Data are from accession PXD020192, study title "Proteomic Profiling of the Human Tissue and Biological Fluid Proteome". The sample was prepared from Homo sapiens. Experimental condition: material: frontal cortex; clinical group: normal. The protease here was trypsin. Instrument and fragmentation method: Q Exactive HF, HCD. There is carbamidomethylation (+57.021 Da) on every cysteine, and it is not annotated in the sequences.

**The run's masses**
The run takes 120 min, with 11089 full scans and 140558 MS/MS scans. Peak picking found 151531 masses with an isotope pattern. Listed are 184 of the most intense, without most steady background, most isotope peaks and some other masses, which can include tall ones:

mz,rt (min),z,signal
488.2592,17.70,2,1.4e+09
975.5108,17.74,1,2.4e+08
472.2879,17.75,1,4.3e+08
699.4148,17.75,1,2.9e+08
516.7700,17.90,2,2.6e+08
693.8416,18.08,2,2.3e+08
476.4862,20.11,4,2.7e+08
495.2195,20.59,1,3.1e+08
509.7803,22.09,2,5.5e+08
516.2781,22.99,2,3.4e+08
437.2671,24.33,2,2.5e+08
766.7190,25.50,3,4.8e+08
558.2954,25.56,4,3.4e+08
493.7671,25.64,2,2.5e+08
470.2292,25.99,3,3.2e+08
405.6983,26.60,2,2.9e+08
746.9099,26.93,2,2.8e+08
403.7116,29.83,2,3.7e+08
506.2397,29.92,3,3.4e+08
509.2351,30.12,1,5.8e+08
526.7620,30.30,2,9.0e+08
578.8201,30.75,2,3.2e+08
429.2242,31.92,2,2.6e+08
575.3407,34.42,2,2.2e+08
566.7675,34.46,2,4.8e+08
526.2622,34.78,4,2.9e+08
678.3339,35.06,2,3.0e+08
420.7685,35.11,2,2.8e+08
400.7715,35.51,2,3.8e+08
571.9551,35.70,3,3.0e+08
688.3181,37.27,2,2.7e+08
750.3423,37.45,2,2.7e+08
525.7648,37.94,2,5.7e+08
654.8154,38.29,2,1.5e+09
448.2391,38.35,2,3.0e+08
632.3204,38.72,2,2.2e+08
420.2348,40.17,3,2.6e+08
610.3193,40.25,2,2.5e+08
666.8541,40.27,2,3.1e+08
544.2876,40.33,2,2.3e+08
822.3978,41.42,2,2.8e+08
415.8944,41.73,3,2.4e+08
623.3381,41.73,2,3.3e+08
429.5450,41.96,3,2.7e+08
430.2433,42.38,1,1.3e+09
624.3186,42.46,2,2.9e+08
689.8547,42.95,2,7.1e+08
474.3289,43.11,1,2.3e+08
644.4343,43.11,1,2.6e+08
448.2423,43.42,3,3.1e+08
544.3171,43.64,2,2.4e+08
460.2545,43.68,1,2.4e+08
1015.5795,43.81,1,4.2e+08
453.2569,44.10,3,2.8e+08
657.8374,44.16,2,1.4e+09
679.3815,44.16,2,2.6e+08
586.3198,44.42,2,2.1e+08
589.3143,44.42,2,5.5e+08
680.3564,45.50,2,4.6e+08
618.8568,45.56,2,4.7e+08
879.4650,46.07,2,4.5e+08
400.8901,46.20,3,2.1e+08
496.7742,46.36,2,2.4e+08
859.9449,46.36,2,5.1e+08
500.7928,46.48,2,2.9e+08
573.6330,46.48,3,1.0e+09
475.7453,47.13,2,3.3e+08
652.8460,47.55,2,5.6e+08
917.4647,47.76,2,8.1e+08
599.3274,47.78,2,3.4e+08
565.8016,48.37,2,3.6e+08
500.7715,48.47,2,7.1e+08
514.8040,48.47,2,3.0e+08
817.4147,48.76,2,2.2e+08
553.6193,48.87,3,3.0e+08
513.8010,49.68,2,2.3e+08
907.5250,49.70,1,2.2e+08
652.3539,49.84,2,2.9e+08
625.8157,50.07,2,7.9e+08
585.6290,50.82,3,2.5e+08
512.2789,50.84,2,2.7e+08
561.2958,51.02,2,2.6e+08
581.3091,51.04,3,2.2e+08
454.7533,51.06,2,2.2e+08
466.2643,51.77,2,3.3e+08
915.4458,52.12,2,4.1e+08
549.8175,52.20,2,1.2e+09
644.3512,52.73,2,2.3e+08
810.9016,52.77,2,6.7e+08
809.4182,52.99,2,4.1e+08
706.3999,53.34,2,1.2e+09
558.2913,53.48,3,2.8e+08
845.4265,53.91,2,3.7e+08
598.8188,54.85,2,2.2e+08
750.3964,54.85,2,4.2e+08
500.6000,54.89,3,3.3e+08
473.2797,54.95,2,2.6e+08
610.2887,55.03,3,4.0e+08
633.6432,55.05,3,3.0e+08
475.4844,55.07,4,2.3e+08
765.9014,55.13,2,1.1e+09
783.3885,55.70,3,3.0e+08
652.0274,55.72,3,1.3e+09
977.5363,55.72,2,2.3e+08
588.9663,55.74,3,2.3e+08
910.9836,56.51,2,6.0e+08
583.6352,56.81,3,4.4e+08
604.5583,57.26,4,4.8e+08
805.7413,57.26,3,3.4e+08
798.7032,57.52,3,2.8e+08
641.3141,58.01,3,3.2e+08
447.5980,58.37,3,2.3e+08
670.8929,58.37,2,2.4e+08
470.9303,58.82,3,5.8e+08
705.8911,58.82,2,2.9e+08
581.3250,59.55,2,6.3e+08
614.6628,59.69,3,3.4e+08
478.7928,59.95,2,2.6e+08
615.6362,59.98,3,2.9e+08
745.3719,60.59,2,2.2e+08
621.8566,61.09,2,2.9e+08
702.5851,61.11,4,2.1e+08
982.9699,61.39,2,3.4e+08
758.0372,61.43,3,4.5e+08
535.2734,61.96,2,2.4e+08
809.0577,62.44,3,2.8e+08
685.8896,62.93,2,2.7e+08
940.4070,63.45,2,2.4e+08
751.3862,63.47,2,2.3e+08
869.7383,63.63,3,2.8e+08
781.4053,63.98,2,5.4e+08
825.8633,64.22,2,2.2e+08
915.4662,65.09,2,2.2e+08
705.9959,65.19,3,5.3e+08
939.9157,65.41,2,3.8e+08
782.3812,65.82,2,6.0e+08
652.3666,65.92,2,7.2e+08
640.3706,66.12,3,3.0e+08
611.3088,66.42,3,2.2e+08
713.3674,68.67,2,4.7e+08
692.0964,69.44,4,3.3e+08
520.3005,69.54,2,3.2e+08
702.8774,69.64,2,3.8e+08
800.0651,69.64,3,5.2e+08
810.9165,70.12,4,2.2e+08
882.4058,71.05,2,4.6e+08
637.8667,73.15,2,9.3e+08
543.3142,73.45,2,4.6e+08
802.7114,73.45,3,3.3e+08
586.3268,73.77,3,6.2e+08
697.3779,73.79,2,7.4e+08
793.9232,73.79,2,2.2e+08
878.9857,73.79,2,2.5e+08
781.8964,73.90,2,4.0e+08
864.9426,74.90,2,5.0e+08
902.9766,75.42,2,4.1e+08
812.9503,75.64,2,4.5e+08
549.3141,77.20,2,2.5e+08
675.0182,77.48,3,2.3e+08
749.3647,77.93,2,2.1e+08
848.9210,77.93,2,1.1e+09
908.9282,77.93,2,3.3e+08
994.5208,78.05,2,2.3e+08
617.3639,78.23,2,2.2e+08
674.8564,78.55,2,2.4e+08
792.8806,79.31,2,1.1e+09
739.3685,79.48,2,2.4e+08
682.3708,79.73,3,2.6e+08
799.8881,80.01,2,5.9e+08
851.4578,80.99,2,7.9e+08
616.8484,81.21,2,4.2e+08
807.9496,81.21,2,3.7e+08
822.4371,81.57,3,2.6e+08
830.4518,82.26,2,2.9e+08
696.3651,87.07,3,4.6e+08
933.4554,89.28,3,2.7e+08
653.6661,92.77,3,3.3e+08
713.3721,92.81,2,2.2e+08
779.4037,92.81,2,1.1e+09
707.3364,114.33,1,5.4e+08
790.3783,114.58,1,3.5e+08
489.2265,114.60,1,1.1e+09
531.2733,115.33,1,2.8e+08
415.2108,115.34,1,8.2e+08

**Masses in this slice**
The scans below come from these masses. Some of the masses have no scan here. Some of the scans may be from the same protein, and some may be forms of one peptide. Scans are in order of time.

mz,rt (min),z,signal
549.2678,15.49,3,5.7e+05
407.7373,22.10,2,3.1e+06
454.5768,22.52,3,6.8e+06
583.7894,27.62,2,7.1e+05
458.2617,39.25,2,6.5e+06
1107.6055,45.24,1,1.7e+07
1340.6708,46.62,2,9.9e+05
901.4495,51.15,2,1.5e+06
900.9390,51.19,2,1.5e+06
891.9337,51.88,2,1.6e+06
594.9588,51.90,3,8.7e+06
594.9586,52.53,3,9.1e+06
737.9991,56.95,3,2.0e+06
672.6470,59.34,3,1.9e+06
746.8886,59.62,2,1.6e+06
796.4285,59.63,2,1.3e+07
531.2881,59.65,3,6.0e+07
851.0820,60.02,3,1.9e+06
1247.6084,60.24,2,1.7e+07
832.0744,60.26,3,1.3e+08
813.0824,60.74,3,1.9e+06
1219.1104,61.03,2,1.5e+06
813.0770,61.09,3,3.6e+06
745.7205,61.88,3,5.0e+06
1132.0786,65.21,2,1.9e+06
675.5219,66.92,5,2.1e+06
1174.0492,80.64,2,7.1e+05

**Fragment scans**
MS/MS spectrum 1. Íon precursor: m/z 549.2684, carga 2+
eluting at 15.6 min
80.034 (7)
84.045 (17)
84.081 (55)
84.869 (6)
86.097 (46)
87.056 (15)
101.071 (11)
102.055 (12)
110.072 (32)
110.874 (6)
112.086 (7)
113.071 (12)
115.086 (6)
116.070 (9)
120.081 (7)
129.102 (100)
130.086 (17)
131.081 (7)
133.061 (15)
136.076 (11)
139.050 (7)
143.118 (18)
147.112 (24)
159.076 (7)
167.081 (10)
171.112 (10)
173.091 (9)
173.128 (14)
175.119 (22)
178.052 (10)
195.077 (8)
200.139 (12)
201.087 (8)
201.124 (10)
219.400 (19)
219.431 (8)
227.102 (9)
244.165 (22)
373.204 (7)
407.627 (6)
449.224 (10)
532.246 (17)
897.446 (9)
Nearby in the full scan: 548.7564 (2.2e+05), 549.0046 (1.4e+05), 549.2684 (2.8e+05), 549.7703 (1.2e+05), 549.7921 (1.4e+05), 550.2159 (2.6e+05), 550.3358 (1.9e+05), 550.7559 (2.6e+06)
Rank 1: no confident match

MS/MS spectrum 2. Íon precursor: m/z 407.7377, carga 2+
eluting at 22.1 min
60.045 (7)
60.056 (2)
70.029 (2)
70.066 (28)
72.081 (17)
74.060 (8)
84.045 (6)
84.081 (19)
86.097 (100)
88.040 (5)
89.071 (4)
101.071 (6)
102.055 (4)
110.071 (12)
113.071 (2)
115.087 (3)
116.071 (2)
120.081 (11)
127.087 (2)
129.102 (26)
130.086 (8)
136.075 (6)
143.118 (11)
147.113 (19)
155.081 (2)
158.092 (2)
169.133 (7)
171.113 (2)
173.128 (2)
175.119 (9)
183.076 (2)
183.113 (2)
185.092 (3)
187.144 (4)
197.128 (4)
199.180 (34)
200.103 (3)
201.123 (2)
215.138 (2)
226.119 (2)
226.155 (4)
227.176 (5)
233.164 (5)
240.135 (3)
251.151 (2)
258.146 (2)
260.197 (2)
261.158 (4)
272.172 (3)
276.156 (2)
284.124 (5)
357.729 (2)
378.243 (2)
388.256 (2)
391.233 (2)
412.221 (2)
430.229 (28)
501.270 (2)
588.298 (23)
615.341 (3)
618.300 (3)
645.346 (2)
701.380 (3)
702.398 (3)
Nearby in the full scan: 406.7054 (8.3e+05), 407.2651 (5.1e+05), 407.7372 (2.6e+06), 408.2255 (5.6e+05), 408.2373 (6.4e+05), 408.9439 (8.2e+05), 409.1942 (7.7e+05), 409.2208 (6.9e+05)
Rank 1: LISAPGEK (0.99)
From: V-type proton ATPase subunit C 1 (ATP6V1C1, P21283)
Explained peaks: 60.045: immonium S, 70.066: immonium P, 84.045: immonium E-18, 84.081: immonium K-17, 86.097: immonium L/I, 102.055: immonium E, 127.087: int. PG-28, 129.102: y_1-18, 130.086: y_1-17, 147.113: y_1, 155.081: int. PG, 173.128: int. IS-28, 183.113: int. IS-18, 199.180: a_2, 201.123: int. IS, 226.119: int. APG, 227.176: b_2, 258.146: y_2-18, 276.156: y_2, 284.124: int. PGE, 412.221: y_4-18, 430.229: y_4, 501.270: y_5, 588.298: y_6, 701.380: y_7

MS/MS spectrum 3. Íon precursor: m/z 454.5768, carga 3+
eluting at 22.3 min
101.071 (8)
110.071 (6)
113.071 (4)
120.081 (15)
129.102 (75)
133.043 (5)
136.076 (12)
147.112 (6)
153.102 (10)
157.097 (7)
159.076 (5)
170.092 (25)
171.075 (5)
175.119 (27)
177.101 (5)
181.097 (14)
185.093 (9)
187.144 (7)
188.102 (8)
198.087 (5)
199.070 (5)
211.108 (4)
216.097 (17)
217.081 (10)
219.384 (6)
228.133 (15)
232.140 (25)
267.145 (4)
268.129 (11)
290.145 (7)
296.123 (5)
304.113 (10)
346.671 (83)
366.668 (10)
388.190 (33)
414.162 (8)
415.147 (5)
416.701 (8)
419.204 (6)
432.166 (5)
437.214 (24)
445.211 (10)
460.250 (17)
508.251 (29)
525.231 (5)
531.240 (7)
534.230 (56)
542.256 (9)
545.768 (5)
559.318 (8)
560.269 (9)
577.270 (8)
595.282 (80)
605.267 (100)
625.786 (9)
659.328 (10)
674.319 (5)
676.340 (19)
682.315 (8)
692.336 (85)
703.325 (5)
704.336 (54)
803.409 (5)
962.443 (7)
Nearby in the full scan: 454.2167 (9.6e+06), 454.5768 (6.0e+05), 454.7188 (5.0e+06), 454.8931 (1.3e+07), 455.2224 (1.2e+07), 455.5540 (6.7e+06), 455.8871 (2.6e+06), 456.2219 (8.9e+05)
Rank 1: NAAYNLGVAEAIR (0.80)
From: Coiled-coil domain-containing protein 81 (CCDC81, Q6ZN84), if the peptide is right
Explained peaks: 136.076: immonium Y, 175.119: y_1, 534.230: b_5, 559.318: y_5, 676.340: a_7, 704.336: b_7, 803.409: b_8

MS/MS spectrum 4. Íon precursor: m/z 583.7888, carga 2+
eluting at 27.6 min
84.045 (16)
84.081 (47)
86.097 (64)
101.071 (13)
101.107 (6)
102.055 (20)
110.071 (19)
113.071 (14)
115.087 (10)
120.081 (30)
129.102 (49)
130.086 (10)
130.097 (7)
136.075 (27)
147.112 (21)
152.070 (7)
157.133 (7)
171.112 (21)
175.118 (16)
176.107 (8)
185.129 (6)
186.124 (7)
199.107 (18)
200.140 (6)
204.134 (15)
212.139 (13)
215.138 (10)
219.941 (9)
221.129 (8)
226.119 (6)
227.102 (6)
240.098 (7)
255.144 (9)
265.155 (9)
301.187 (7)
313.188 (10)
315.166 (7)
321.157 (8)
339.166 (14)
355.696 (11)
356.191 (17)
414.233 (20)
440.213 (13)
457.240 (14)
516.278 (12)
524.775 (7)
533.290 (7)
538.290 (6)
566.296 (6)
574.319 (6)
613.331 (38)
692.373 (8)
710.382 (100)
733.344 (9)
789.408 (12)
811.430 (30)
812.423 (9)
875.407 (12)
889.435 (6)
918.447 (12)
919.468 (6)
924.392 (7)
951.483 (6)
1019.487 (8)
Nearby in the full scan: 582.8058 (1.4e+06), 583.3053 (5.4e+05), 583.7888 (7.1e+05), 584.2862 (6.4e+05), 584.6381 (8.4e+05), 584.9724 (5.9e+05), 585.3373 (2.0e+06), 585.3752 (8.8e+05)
Rank 1: FTESQLQEGK (0.95)
From: Transgelin (TAGLN, Q01995)
Explained peaks: 84.045: immonium E-18, 84.081: immonium K-17, 86.097: immonium L/I, 101.071: immonium Q, 101.107: immonium K, 102.055: immonium E, 120.081: immonium F, 129.102: y_1-18, 130.086: y_1-17, 147.112: y_1, 186.124: y_2-18, 204.134: y_2, 221.129: a_2, 315.166: y_3-18, 457.240: int. SQLQ, 574.319: y_5, 789.408: y_7, 918.447: y_8, 1019.487: y_9

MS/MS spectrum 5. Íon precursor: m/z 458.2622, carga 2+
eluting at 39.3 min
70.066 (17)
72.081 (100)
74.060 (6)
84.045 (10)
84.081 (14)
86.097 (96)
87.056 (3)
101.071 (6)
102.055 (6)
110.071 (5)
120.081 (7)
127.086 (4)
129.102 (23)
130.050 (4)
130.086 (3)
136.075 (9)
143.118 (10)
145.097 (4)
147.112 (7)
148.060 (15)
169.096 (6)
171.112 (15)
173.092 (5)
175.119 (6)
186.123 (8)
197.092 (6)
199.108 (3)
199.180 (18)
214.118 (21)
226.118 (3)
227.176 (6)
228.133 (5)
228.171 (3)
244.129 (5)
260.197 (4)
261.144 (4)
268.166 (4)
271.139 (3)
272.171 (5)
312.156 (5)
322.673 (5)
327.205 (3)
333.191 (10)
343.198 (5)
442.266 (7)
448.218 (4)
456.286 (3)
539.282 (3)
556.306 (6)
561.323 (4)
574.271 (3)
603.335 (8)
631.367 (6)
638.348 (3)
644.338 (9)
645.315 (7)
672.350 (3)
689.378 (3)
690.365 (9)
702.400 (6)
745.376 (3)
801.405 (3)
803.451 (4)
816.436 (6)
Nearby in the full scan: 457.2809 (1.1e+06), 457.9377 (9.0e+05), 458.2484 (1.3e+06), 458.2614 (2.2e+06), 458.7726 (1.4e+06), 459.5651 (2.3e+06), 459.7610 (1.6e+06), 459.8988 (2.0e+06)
Rank 1: VNVDKVLE (0.99)
From: Vesicle-associated membrane protein 2 (VAMP2, P63027) (or a close relative)
Explained peaks: 72.081: immonium V, 84.045: immonium E-18, 84.081: immonium K-17, 86.097: immonium L/I, 87.056: immonium N, 102.055: immonium E, 130.050: y_1-18, 148.060: y_1, 186.123: a_2, 197.092: b_2-17, 214.118: b_2, 228.171: int. KV, 244.129: int. DK, 261.144: y_2, 343.198: int. VDK, 442.266: int. VDKV, 539.282: b_5-17, 556.306: b_5, 603.335: y_5, 638.348: b_6-17, 702.400: y_6, 816.436: y_7

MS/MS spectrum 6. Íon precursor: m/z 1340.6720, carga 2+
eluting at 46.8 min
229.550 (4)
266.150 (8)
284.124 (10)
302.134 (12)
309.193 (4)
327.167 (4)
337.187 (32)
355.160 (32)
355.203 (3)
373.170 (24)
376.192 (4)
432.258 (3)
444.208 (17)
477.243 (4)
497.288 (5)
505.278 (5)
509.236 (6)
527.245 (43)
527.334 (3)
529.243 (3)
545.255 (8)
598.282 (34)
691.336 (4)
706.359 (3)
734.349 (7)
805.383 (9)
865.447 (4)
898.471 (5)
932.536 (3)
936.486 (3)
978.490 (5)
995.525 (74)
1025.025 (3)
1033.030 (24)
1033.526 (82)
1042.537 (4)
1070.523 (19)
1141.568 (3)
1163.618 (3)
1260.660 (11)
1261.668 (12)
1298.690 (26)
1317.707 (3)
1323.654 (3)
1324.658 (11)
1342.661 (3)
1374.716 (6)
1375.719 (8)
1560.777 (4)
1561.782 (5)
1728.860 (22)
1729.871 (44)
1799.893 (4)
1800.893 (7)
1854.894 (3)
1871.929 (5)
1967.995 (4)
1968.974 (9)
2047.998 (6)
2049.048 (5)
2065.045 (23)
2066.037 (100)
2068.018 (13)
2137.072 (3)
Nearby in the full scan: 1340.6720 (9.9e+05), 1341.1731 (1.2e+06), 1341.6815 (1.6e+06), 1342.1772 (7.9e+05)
Rank 1: [+42.0106]-SATAATAPPAAPAGEGGPPAPPPNLTSNR (0.99)
From: Vesicle-associated membrane protein 2 (VAMP2, P63027)
Explained peaks: 266.150: int. APP, 284.124: b_3-18, 302.134: b_3, 337.187: int. APPA, 355.160: b_4-18, 373.170: b_4, 376.192: y_3, 444.208: b_5, 477.243: y_4, 505.278: int. PPAAPA, 527.245: b_6-18, 545.255: b_6, 598.282: b_7-18, 898.471: y_8, 978.490: y_9-17, 995.525: y_9, 1033.030: y_22^2, 1163.618: y_11, 1260.660: y_12, 1261.668: y_12 13C, 1317.707: y_13, 1374.716: y_14, 1375.719: y_14 13C, 1560.777: y_16, 1561.782: y_16 13C, 1728.860: y_18, 1729.871: y_18 13C, 1799.893: y_19, 1800.893: y_19 13C, 1967.995: y_21, 2047.998: y_22-17, 2065.045: y_22

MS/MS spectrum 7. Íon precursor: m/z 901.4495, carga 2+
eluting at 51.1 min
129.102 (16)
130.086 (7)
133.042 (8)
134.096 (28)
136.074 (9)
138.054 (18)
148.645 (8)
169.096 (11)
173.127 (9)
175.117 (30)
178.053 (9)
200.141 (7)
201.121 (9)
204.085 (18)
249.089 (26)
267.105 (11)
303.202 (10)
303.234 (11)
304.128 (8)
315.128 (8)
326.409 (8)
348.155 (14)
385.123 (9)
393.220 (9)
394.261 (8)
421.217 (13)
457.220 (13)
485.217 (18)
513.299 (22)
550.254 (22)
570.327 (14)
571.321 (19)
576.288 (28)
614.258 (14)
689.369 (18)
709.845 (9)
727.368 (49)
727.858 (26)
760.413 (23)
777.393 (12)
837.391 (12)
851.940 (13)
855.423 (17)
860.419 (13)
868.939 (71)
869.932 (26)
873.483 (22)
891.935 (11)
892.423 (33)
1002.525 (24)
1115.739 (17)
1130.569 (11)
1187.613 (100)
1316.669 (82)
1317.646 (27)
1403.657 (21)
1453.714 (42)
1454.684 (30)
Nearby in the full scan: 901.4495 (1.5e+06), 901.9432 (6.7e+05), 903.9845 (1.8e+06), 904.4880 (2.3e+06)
Rank 1: M[+15.9949]TVHEGQELALGCLAR at M+1 (0.90)
From: Immunoglobulin superfamily member 8 (IGSF8, Q969P0)
Explained peaks: 133.042: immonium C(cam), 173.127: int. TV-28, 175.117: y_1, 201.121: int. TV, 249.089: b_2, 267.105: int. HE, 315.128: int. EGQ, 348.155: b_3, 421.217: b_4-64, 457.220: a_4, 485.217: b_4, 576.288: y_5, 614.258: b_5, 689.369: y_6, 727.368: y_13^2, 760.413: y_7, 868.939: precursor-64^2, 873.483: y_8, 891.935: precursor-18^2, 892.423: precursor-17^2, 1002.525: y_9, 1187.613: y_11, 1316.669: y_12, 1453.714: y_13

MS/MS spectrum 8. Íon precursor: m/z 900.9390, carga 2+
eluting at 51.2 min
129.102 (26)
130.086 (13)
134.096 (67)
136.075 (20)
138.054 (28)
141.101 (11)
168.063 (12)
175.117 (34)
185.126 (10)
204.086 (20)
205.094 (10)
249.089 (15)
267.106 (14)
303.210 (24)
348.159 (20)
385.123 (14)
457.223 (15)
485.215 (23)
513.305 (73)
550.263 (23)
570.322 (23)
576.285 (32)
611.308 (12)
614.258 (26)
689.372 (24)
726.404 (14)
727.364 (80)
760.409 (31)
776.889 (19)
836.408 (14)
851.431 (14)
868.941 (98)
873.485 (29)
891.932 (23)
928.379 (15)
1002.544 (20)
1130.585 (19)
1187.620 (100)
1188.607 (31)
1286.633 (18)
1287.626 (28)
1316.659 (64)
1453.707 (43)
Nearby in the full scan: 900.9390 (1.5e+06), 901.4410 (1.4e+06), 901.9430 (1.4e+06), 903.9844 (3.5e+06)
Rank 1: M[+15.9949]TVHEGQELALGCLAR (0.99)
From: Immunoglobulin superfamily member 8 (IGSF8, Q969P0)
Explained peaks: 175.117: y_1, 185.126: int. LA, 249.089: b_2, 267.106: int. HE, 348.159: b_3, 457.223: a_4, 485.215: b_4, 550.263: b_5-64, 576.285: y_5, 614.258: b_5, 689.372: y_6, 727.364: y_13^2, 760.409: y_7, 776.889: y_14^2, 868.941: precursor-64^2, 873.485: y_8, 891.932: precursor-18^2, 928.379: b_8, 1002.544: y_9, 1130.585: y_10, 1187.620: y_11, 1316.659: y_12, 1453.707: y_13

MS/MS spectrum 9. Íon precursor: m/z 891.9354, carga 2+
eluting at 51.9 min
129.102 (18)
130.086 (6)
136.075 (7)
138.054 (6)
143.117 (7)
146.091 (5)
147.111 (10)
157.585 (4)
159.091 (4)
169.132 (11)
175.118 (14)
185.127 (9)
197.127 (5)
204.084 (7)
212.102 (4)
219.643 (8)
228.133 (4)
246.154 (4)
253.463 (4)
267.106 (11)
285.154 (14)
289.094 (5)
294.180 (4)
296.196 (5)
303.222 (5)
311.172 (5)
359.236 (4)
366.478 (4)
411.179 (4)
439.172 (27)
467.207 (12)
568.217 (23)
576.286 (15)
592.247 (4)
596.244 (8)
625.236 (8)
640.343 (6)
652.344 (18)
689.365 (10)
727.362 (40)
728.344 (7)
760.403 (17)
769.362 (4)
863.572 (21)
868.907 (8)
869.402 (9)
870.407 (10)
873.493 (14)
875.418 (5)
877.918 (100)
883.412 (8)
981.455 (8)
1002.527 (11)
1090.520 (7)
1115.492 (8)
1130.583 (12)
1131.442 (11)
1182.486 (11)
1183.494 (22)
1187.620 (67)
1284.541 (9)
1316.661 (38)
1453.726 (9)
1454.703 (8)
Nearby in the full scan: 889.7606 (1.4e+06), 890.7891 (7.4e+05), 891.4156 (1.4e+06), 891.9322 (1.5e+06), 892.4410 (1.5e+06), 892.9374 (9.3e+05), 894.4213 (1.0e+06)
Against scan 8, the neutral mass is about 18.01 Da lighter. The peaks in common include scan 8's y_7, y_8, y_9, y_10, y_11, y_12, y_13 and y_13^2. Moved by the same mass: that scan's b_4 to 467.207, b_5 to 596.244.
Rank 1: M[+15.9949]T[-18.0106]VHEGQELALGCLAR (0.90)
From: Immunoglobulin superfamily member 8 (IGSF8, Q969P0)
Explained peaks: 175.118: y_1, 246.154: y_2, 359.236: y_3, 467.207: b_4, 576.286: y_5, 596.244: b_5, 689.365: y_6, 727.362: y_13^2, 760.403: y_7, 769.362: b_14^2, 873.493: y_8, 883.412: precursor-17^2, 1002.527: y_9, 1130.583: y_10, 1187.620: y_11, 1316.661: y_12, 1453.726: y_13

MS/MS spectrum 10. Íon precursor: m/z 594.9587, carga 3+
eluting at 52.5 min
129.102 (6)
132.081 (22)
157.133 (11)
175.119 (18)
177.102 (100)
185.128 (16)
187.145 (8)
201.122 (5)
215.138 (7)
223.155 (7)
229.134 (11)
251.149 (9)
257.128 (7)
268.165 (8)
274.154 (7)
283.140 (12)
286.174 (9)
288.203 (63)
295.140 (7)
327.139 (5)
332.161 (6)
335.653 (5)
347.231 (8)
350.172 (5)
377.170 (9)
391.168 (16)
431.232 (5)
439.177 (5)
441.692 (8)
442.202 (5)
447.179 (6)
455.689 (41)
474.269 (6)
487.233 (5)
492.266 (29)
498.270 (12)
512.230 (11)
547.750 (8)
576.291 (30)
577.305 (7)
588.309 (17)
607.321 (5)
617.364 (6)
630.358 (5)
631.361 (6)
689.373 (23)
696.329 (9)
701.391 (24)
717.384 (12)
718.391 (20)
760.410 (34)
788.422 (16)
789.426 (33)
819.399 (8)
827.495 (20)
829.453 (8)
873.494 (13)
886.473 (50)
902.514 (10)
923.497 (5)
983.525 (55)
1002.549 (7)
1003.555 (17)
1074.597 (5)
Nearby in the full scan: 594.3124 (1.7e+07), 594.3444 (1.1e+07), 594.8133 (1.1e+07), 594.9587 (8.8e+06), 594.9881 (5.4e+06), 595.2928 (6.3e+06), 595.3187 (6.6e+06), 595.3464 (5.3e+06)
Rank 1: M[+15.9949]T[-18.0106]VHEGQELALGCLAR (0.25) / M[+15.9949]TVHE[-18.0106]GQELALGCLAR (0.15)
Localization is not certain.
From: Immunoglobulin superfamily member 8 (IGSF8, Q969P0), if the peptide is right
Explained peaks (first sequence): 175.119: y_1, 327.139: b_6^2, 391.168: b_7^2, 447.179: b_8-17^2, 455.689: b_8^2, 512.230: b_9^2, 547.750: b_10^2, 576.291: y_5, 689.373: y_6, 760.410: y_7, 873.494: y_8

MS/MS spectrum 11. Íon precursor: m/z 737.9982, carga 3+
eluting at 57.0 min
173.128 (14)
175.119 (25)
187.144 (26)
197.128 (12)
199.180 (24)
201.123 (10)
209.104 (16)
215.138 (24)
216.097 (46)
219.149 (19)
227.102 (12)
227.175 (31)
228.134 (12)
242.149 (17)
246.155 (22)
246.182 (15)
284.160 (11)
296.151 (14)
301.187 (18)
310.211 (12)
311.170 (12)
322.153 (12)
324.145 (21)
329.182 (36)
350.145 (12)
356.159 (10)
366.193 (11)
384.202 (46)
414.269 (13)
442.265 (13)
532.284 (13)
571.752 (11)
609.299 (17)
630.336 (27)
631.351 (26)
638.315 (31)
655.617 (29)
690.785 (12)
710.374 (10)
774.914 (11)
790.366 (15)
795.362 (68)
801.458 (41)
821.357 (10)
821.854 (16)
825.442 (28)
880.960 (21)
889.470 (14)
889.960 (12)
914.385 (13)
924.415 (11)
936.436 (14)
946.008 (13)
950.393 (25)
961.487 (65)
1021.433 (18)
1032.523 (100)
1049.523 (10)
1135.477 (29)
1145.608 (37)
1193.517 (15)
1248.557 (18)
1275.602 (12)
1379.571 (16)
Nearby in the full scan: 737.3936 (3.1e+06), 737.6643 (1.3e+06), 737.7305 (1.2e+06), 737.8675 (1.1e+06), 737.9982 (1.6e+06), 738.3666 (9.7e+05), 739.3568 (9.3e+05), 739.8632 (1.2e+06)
Rank 1: no reliable match

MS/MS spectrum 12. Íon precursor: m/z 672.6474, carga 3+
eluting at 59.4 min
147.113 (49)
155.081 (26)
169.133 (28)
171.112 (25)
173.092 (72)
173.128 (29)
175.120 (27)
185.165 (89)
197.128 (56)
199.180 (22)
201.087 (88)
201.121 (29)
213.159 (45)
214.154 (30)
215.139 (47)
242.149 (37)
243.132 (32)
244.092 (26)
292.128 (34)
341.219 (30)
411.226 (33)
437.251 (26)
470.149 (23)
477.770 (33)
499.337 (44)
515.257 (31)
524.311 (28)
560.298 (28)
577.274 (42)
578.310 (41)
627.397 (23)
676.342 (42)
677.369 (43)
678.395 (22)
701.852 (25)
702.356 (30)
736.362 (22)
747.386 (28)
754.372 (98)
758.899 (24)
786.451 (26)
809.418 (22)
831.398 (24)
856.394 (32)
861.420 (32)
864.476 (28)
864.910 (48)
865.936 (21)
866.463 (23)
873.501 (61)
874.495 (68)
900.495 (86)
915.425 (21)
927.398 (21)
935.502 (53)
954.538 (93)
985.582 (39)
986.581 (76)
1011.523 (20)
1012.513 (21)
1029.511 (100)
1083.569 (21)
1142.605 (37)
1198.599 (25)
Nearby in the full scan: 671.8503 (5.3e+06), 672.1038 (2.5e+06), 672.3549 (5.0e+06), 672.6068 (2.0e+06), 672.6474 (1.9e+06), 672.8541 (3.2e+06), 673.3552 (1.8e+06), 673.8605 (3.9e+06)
Rank 1: ATDPRPCEVENAVESWR (0.90)
From: F-actin-capping protein subunit alpha-2 (CAPZA2, P47755)
Explained peaks: 155.081: b_2-18, 173.092: b_2, 175.120: y_1, 577.274: y_4, 676.342: y_5, 747.386: y_6, 856.394: y_14-17^2, 861.420: y_7, 864.910: y_14^2, 927.398: b_8

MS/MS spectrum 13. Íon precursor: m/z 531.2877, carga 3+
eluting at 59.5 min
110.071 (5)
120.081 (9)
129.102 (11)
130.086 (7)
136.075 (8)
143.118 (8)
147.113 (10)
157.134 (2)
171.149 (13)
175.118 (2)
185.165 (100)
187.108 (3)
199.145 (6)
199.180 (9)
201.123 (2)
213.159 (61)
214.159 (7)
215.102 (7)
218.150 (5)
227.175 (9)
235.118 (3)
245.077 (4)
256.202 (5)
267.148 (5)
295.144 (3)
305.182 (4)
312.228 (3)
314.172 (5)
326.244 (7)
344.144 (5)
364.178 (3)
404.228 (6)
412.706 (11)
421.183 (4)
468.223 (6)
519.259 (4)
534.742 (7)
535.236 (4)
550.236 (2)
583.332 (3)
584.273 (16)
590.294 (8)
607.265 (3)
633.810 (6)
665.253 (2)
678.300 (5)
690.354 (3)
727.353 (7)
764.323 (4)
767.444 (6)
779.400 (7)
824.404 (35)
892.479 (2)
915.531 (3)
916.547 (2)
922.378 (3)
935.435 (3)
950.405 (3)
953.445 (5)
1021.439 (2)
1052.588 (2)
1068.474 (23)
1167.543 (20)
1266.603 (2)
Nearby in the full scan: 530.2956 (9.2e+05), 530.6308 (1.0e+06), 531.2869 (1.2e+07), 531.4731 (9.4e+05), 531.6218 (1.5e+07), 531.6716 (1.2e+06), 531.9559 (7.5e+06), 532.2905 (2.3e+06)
Rank 1: VLLVVDEPHADWAK (0.99)
From: Synapsin-2 (SYN2, Q92777)
Explained peaks: 110.071: immonium H, 129.102: y_1-18, 130.086: y_1-17, 147.113: y_1, 171.149: int. VV-28, 185.165: a_2, 187.108: int. VD-28, 199.145: int. VV, 199.180: int. LL-28, 201.123: y_2-17, 213.159: b_2, 215.102: int. VD, 218.150: y_2, 227.175: int. LL, 235.118: int. PH, 245.077: int. DE, 312.228: int. LVV, 314.172: int. VVD, 326.244: b_3, 344.144: int. VDE, 364.178: y_6^2, 404.228: y_3, 412.706: y_7^2, 421.183: int. PHAD, 468.223: y_8-18^2, 519.259: y_4, 534.742: y_9^2, 584.273: y_10^2, 590.294: y_5, 607.265: int. PHADW, 633.810: y_11^2, 678.300: int. PHADWA, 690.354: y_12^2, 727.353: y_6, 824.404: y_7, 935.435: y_8-18, 953.445: y_8, 1068.474: y_9, 1167.543: y_10, 1266.603: y_11

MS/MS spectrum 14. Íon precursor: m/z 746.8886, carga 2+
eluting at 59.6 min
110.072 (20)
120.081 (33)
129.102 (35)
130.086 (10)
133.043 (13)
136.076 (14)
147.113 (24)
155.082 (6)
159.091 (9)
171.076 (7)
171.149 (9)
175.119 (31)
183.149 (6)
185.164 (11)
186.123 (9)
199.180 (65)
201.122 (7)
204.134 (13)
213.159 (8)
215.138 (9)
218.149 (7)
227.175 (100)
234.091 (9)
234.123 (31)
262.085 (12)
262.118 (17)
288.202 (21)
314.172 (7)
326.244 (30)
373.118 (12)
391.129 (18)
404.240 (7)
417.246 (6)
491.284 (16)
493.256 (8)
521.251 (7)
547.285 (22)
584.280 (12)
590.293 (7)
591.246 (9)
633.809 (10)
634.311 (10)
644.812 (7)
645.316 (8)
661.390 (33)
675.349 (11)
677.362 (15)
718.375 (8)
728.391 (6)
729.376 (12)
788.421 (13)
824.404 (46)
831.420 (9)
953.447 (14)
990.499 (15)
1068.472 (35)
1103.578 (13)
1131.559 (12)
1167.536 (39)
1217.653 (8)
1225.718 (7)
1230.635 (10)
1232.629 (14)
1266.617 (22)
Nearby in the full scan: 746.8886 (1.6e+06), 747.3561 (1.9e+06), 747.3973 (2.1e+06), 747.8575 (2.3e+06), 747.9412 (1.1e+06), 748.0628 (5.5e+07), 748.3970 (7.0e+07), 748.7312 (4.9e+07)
Relative to scan 13, the neutral mass is about 99.08 Da lighter. The peaks in common include scan 13's y_5, y_7, y_8, y_9, y_10, y_10^2, y_11 and y_11^2.
Rank 1: LLVVDEPHADWAK (0.99)
From: Synapsin-2 (SYN2, Q92777)
Explained peaks: 110.072: immonium H, 129.102: y_1-18, 130.086: y_1-17, 147.113: y_1, 159.091: immonium W, 185.164: int. LV-28, 199.180: a_2, 201.122: y_2-17, 213.159: int. LV, 218.149: y_2, 227.175: b_2, 314.172: int. VVD, 326.244: b_3, 584.280: y_10^2, 590.293: y_5, 633.809: y_11^2, 634.311: y_11^2 13C, 824.404: y_7, 953.447: y_8, 1068.472: y_9, 1167.536: y_10, 1266.617: y_11

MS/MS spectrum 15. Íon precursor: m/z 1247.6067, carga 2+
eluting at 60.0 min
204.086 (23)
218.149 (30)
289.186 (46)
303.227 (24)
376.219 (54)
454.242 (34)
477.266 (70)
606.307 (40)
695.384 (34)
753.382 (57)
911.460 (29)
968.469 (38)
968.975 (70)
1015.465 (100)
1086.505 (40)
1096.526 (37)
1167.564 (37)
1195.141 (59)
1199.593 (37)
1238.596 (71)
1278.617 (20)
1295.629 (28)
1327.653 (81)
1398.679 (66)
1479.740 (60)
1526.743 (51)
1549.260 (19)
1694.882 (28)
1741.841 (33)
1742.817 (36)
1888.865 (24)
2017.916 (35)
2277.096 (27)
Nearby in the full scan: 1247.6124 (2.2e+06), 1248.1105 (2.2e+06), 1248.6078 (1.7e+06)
Rank 1: LSELDDRADALQAGASQFETSAAK (0.99)
From: Vesicle-associated membrane protein 2 (VAMP2, P63027) (or a close relative)
Explained peaks: 218.149: y_2, 289.186: y_3, 376.219: y_4, 477.266: y_5, 606.307: y_6, 753.382: y_7, 911.460: y_18^2, 968.469: y_9, 968.975: y_19^2, 1015.465: b_9, 1086.505: b_10, 1096.526: y_11, 1167.564: y_12, 1199.593: b_11, 1238.596: precursor-18^2, 1278.617: y_13-17, 1295.629: y_13, 1327.653: b_12, 1398.679: b_13, 1479.740: y_15, 1526.743: b_15, 1741.841: b_17, 2017.916: b_19, 2277.096: b_22

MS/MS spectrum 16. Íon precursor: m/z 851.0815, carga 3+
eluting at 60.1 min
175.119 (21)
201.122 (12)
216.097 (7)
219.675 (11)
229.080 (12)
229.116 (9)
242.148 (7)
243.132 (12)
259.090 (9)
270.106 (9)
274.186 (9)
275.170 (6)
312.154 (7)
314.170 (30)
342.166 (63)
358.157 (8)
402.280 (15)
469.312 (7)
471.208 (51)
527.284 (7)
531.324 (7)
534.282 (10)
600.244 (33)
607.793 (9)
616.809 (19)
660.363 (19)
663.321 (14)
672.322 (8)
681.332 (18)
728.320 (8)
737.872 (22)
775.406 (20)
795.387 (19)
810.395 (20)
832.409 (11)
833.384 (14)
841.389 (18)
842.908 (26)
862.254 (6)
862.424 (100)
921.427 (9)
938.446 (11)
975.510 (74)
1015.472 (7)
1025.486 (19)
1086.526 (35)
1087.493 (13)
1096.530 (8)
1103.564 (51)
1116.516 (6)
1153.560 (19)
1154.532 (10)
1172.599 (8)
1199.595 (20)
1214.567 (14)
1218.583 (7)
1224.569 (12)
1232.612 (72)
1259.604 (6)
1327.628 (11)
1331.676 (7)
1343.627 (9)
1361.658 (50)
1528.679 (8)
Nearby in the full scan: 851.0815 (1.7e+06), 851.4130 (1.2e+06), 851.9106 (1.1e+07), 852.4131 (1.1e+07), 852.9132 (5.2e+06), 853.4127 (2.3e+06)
Rank 1: unidentified

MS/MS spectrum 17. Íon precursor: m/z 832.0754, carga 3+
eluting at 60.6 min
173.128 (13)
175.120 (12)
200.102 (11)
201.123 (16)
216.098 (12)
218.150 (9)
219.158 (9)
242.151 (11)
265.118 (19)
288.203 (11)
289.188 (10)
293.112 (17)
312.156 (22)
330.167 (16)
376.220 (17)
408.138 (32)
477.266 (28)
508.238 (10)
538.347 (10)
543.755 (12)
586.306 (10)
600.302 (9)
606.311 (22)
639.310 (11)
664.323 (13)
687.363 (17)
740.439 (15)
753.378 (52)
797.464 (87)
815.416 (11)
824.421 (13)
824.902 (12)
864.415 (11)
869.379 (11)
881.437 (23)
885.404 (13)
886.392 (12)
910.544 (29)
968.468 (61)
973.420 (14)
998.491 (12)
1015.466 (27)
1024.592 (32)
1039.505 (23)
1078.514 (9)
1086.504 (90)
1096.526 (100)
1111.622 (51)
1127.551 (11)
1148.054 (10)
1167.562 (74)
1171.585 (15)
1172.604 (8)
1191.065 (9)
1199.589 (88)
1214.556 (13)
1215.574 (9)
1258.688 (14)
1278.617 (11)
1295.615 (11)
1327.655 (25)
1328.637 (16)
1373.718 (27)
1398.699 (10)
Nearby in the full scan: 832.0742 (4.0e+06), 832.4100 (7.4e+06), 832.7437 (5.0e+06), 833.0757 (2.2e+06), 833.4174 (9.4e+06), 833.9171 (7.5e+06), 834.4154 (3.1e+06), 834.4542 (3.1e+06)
Same neutral mass as scan 15, in a different charge state. The peaks in common include that scan's y_4, y_5, y_6, y_7, y_9, y_11, y_12 and y_13.
Rank 1: LSELDDRADALQAGASQFETSAAK (0.99)
From: Vesicle-associated membrane protein 2 (VAMP2, P63027) (or a close relative)
Explained peaks: 173.128: a_2, 200.102: int. QA, 201.123: b_2, 216.098: int. SQ, 218.150: y_2, 242.151: int. LQ, 289.188: y_3, 312.156: b_3-18, 330.167: b_3, 376.220: y_4, 477.266: y_5, 508.238: b_9^2, 543.755: b_10^2, 600.302: b_11^2, 606.311: y_6, 639.310: y_13-18^2, 664.323: b_12^2, 753.378: y_7, 824.902: y_17-17^2, 864.415: y_8-17, 881.437: y_8, 968.468: y_9, 1015.466: b_9, 1039.505: y_10, 1078.514: y_11-18, 1086.504: b_10, 1096.526: y_11, 1167.562: y_12, 1191.065: y_23^2, 1199.589: b_11, 1295.615: y_13, 1327.655: b_12, 1398.699: b_13

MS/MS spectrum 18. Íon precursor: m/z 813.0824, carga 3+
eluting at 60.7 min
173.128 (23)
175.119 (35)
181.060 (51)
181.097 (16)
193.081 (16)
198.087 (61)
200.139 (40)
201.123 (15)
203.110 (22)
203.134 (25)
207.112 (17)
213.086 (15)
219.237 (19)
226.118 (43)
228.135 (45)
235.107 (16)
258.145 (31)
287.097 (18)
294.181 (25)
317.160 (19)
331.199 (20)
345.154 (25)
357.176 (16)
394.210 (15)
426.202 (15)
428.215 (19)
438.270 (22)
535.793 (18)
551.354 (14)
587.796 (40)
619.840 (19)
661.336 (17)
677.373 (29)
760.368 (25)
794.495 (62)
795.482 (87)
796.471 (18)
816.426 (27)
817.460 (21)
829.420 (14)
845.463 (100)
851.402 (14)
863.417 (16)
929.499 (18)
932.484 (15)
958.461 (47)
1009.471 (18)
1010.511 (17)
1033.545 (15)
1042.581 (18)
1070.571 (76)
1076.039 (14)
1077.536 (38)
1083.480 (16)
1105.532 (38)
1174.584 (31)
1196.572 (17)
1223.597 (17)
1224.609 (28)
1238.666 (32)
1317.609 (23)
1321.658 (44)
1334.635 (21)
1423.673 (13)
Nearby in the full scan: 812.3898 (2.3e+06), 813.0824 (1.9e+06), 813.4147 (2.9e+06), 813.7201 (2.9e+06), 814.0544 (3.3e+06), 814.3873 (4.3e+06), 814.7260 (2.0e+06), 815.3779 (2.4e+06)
Rank 1: RPPPASAPAPQPAPTPSVGSSFFSS (0.85)
From: Synapsin-2 (SYN2, Q92777)
Explained peaks: 193.081: y_2, 535.793: b_11^2, 619.840: b_13^2, 677.373: b_7, 845.463: b_9, 932.484: b_20^2, 1042.581: a_11, 1070.571: b_11, 1238.666: b_13

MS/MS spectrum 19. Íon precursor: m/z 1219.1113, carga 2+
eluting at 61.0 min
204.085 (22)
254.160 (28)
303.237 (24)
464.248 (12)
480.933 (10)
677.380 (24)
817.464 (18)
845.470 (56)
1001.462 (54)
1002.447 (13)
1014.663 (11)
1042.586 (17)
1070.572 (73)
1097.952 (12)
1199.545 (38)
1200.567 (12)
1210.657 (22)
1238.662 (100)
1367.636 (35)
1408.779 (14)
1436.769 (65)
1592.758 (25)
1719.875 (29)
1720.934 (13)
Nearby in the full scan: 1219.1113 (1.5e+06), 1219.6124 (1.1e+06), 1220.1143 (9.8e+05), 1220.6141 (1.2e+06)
Same neutral mass as scan 18, at another charge and at about the same time. The peaks in common include that scan's b_7, b_9, b_11 and b_13.
Rank 1: RPPPASAPAPQPAPTPSVGSSFFSS (0.90)
From: Synapsin-2 (SYN2, Q92777)
Explained peaks: 254.160: b_2, 464.248: int. PAPTP, 677.380: b_7, 817.464: a_9, 845.470: b_9, 1001.462: y_10, 1070.572: b_11, 1199.545: y_12, 1238.662: b_13, 1367.636: y_14, 1436.769: b_15, 1592.758: y_16

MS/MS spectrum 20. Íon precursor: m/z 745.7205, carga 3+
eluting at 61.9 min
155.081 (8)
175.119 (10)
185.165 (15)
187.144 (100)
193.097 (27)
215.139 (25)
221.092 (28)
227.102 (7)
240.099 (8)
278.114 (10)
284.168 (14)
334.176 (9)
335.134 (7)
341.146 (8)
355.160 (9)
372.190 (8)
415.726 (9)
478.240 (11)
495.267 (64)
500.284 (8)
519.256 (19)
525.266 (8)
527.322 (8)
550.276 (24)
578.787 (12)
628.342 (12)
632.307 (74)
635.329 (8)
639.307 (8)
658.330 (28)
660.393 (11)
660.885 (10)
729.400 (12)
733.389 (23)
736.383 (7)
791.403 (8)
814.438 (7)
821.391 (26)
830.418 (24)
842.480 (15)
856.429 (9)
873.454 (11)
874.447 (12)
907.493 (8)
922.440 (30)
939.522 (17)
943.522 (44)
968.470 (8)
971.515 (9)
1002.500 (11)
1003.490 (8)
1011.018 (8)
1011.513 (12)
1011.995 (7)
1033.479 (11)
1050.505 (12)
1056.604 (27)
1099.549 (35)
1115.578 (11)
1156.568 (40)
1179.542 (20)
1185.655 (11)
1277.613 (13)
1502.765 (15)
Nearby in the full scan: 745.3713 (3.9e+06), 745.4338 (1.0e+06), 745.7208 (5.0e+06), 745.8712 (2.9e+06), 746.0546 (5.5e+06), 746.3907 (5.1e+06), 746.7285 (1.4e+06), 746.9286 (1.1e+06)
Rank 1: TLGGEKFPLIEQTYYPNHK (0.99)
From: Synapsin-2 (SYN2, Q92777)
Explained peaks: 187.144: a_2, 215.139: b_2, 284.168: y_2, 372.190: int. GGEK, 415.726: b_8^2, 478.240: y_4-17, 495.267: y_4, 658.330: y_5, 733.389: b_7, 821.391: y_6, 922.440: y_7, 943.522: b_9, 1002.500: y_17-17^2, 1011.018: y_17^2, 1011.513: y_17^2 13C, 1033.479: y_8-17, 1050.505: y_8, 1056.604: b_10, 1179.542: y_9, 1185.655: b_11, 1502.765: y_12
Probable second peptide in the scan: GYLGPEQLPDCLK (2+), giving 221.092: b_2, 334.176: b_3, 632.307: y_5, 873.454: y_7, 1099.549: y_9, 1156.568: y_10

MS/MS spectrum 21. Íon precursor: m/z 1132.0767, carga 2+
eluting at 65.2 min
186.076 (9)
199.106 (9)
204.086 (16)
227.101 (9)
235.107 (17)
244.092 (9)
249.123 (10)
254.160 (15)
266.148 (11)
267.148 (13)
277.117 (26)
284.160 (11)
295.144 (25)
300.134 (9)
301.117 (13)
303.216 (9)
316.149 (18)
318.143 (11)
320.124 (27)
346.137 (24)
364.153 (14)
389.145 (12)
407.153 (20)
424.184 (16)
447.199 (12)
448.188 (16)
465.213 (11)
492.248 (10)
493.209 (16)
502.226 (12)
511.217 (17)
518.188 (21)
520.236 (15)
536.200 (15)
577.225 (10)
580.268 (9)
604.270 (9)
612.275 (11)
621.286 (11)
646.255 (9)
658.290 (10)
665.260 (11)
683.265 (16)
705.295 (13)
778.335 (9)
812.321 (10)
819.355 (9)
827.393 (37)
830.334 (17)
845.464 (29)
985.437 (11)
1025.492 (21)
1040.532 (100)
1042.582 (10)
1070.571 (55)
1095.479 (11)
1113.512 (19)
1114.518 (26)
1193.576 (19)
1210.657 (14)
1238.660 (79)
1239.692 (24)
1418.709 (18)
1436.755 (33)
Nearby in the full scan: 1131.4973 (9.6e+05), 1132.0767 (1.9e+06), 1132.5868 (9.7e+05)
Relative to scan 19, the neutral mass is about 174.07 Da lighter. Shared peaks include scan 19's b_2, b_9, b_11, b_13 and b_15. Shifted by that mass: that scan's y_10 to 827.393 (y_8 here), y_12 to 1025.492 (y_10 here), y_14 to 1193.576 (y_12 here), y_16 to 1418.709 (y_14 here).
Rank 1: RPPPASAPAPQPAPTPSVGSSFF (0.60)
From: Synapsin-2 (SYN2, Q92777), if the peptide is right
Explained peaks: 254.160: b_2, 266.148: int. PPA, 284.160: int. PSV, 295.144: y_2-18, 827.393: y_8, 845.464: b_9, 1025.492: y_10, 1040.532: b_22-18^2, 1042.582: a_11, 1070.571: b_11, 1193.576: y_12, 1238.660: b_13, 1418.709: y_14, 1436.755: b_15

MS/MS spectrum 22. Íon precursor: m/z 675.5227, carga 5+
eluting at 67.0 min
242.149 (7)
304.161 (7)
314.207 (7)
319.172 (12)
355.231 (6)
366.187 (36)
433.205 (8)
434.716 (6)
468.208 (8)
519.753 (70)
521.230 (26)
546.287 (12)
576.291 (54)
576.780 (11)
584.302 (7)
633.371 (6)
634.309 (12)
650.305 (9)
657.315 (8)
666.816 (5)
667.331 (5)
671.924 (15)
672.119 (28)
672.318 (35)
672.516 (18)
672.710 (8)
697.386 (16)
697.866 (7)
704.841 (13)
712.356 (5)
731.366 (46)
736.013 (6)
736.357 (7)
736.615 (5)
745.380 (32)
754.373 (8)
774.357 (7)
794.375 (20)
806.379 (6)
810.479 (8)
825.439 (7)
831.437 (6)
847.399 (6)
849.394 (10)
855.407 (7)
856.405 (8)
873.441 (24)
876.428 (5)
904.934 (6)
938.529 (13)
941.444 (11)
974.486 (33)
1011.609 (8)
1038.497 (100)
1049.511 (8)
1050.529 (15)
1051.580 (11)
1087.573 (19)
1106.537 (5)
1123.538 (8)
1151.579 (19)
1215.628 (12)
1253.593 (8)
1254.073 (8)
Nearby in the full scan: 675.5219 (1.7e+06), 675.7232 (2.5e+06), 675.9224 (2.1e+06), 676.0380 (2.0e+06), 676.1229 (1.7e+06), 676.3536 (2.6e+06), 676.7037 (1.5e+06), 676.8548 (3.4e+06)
Rank 1: EACAHLRDPECLLVATDRDPWHPLSDGSR (0.90)
From: Chronophin (PDXP, Q96GD0)
Explained peaks: 319.172: y_3, 366.187: y_7^2, 434.716: y_8^2, 468.208: b_8-18^2, 521.230: y_5, 634.309: y_6, 671.924: precursor-18^5, 672.119: precursor-17^5, 672.318: precursor-17^5 13C, 672.516: precursor-17^5 13C2, 731.366: y_7, 774.357: b_13-18^2, 855.407: y_15^2, 904.934: y_16^2, 1253.593: b_21^2

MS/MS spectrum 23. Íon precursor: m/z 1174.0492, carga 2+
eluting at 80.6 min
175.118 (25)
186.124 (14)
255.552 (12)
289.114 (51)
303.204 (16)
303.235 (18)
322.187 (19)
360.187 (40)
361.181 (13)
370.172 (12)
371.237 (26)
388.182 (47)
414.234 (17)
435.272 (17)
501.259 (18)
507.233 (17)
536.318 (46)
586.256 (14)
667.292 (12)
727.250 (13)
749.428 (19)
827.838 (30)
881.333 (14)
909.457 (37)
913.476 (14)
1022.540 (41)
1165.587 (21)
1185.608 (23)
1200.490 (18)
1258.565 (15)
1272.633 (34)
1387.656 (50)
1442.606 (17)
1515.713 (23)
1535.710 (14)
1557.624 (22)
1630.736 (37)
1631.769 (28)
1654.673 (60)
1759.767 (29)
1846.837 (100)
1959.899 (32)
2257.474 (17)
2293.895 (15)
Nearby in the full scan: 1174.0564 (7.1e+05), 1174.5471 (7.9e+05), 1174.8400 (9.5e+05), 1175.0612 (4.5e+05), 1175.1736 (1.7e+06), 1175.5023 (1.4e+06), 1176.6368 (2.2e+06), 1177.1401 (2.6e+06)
Rank 1: SSNVLSEDQDSYLCNVTLFR (0.99)
From: V-type proton ATPase subunit C 1 (ATP6V1C1, P21283)
Explained peaks: 175.118: y_1, 289.114: b_3, 322.187: y_2, 360.187: a_4, 370.172: b_4-18, 388.182: b_4, 414.234: int. SNVL, 435.272: y_3, 501.259: b_5, 536.318: y_4, 749.428: y_6, 909.457: y_7, 1022.540: y_8, 1185.608: y_9, 1272.633: y_10, 1387.656: y_11, 1515.713: y_12, 1630.736: y_13, 1759.767: y_14, 1846.837: y_15, 1959.899: y_16

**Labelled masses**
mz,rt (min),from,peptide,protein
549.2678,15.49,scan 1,unlabelled,-
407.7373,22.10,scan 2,LISAPGEK,ATP6V1C1
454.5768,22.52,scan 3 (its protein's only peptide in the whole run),NAAYNLGVAEAIR (uncertain),"CCDC81, if the peptide is right (rests on one peptide)"
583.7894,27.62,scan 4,FTESQLQEGK,TAGLN
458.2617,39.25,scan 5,VNVDKVLE,VAMP2 (or a close relative)
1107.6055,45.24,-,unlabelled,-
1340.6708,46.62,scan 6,[+42.0106]-SATAATAPPAAPAGEGGPPAPPPNLTSNR,VAMP2
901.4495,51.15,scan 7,M[+15.9949]TVHEGQELALGCLAR at M+1,IGSF8
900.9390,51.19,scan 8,M[+15.9949]TVHEGQELALGCLAR,IGSF8
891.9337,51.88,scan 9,M[+15.9949]T[-18.0106]VHEGQELALGCLAR,IGSF8
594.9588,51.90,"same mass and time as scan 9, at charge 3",M[+15.9949]T[-18.0106]VHEGQELALGCLAR,IGSF8
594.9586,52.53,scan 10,M[+15.9949]T[-18.0106]VHEGQELALGCLAR (only a guess),"IGSF8, if the peptide is right"
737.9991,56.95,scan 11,unlabelled,-
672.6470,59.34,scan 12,ATDPRPCEVENAVESWR,CAPZA2
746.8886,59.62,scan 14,LLVVDEPHADWAK,SYN2
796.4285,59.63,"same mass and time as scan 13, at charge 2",VLLVVDEPHADWAK,SYN2
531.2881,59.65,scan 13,VLLVVDEPHADWAK,SYN2
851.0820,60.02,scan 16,unlabelled,-
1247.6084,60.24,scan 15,LSELDDRADALQAGASQFETSAAK,VAMP2 (or a close relative)
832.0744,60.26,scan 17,LSELDDRADALQAGASQFETSAAK,VAMP2 (or a close relative)
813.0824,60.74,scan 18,RPPPASAPAPQPAPTPSVGSSFFSS,SYN2
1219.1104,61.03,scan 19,RPPPASAPAPQPAPTPSVGSSFFSS,SYN2
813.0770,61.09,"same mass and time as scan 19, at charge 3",RPPPASAPAPQPAPTPSVGSSFFSS,SYN2
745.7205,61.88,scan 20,TLGGEKFPLIEQTYYPNHK,SYN2
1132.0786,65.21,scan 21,RPPPASAPAPQPAPTPSVGSSFF (uncertain),"SYN2, if the peptide is right"
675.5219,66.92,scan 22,EACAHLRDPECLLVATDRDPWHPLSDGSR,PDXP
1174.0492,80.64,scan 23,SSNVLSEDQDSYLCNVTLFR,ATP6V1C1

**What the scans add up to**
- Scans 2 and 23: 2 peptides of V-type proton ATPase subunit C 1 (ATP6V1C1, P21283). These scans cover residues 6-13 and 212-231 of its 382 residues.
- Scans 5, 6, 15 and 17: 3 peptides of Vesicle-associated membrane protein 2 (VAMP2, P63027). These scans cover residues 2-30, 48-55 and 60-83 of its 116 residues. 2 of the peptides could also come from a close relative.
- Scans 13, 14, 18, 19 and 20: 4 peptides of Synapsin-2 (SYN2, Q92777). These scans cover residues 61-85, 115-128 and 238-256 of its 582 residues. Scan 21 may belong here too.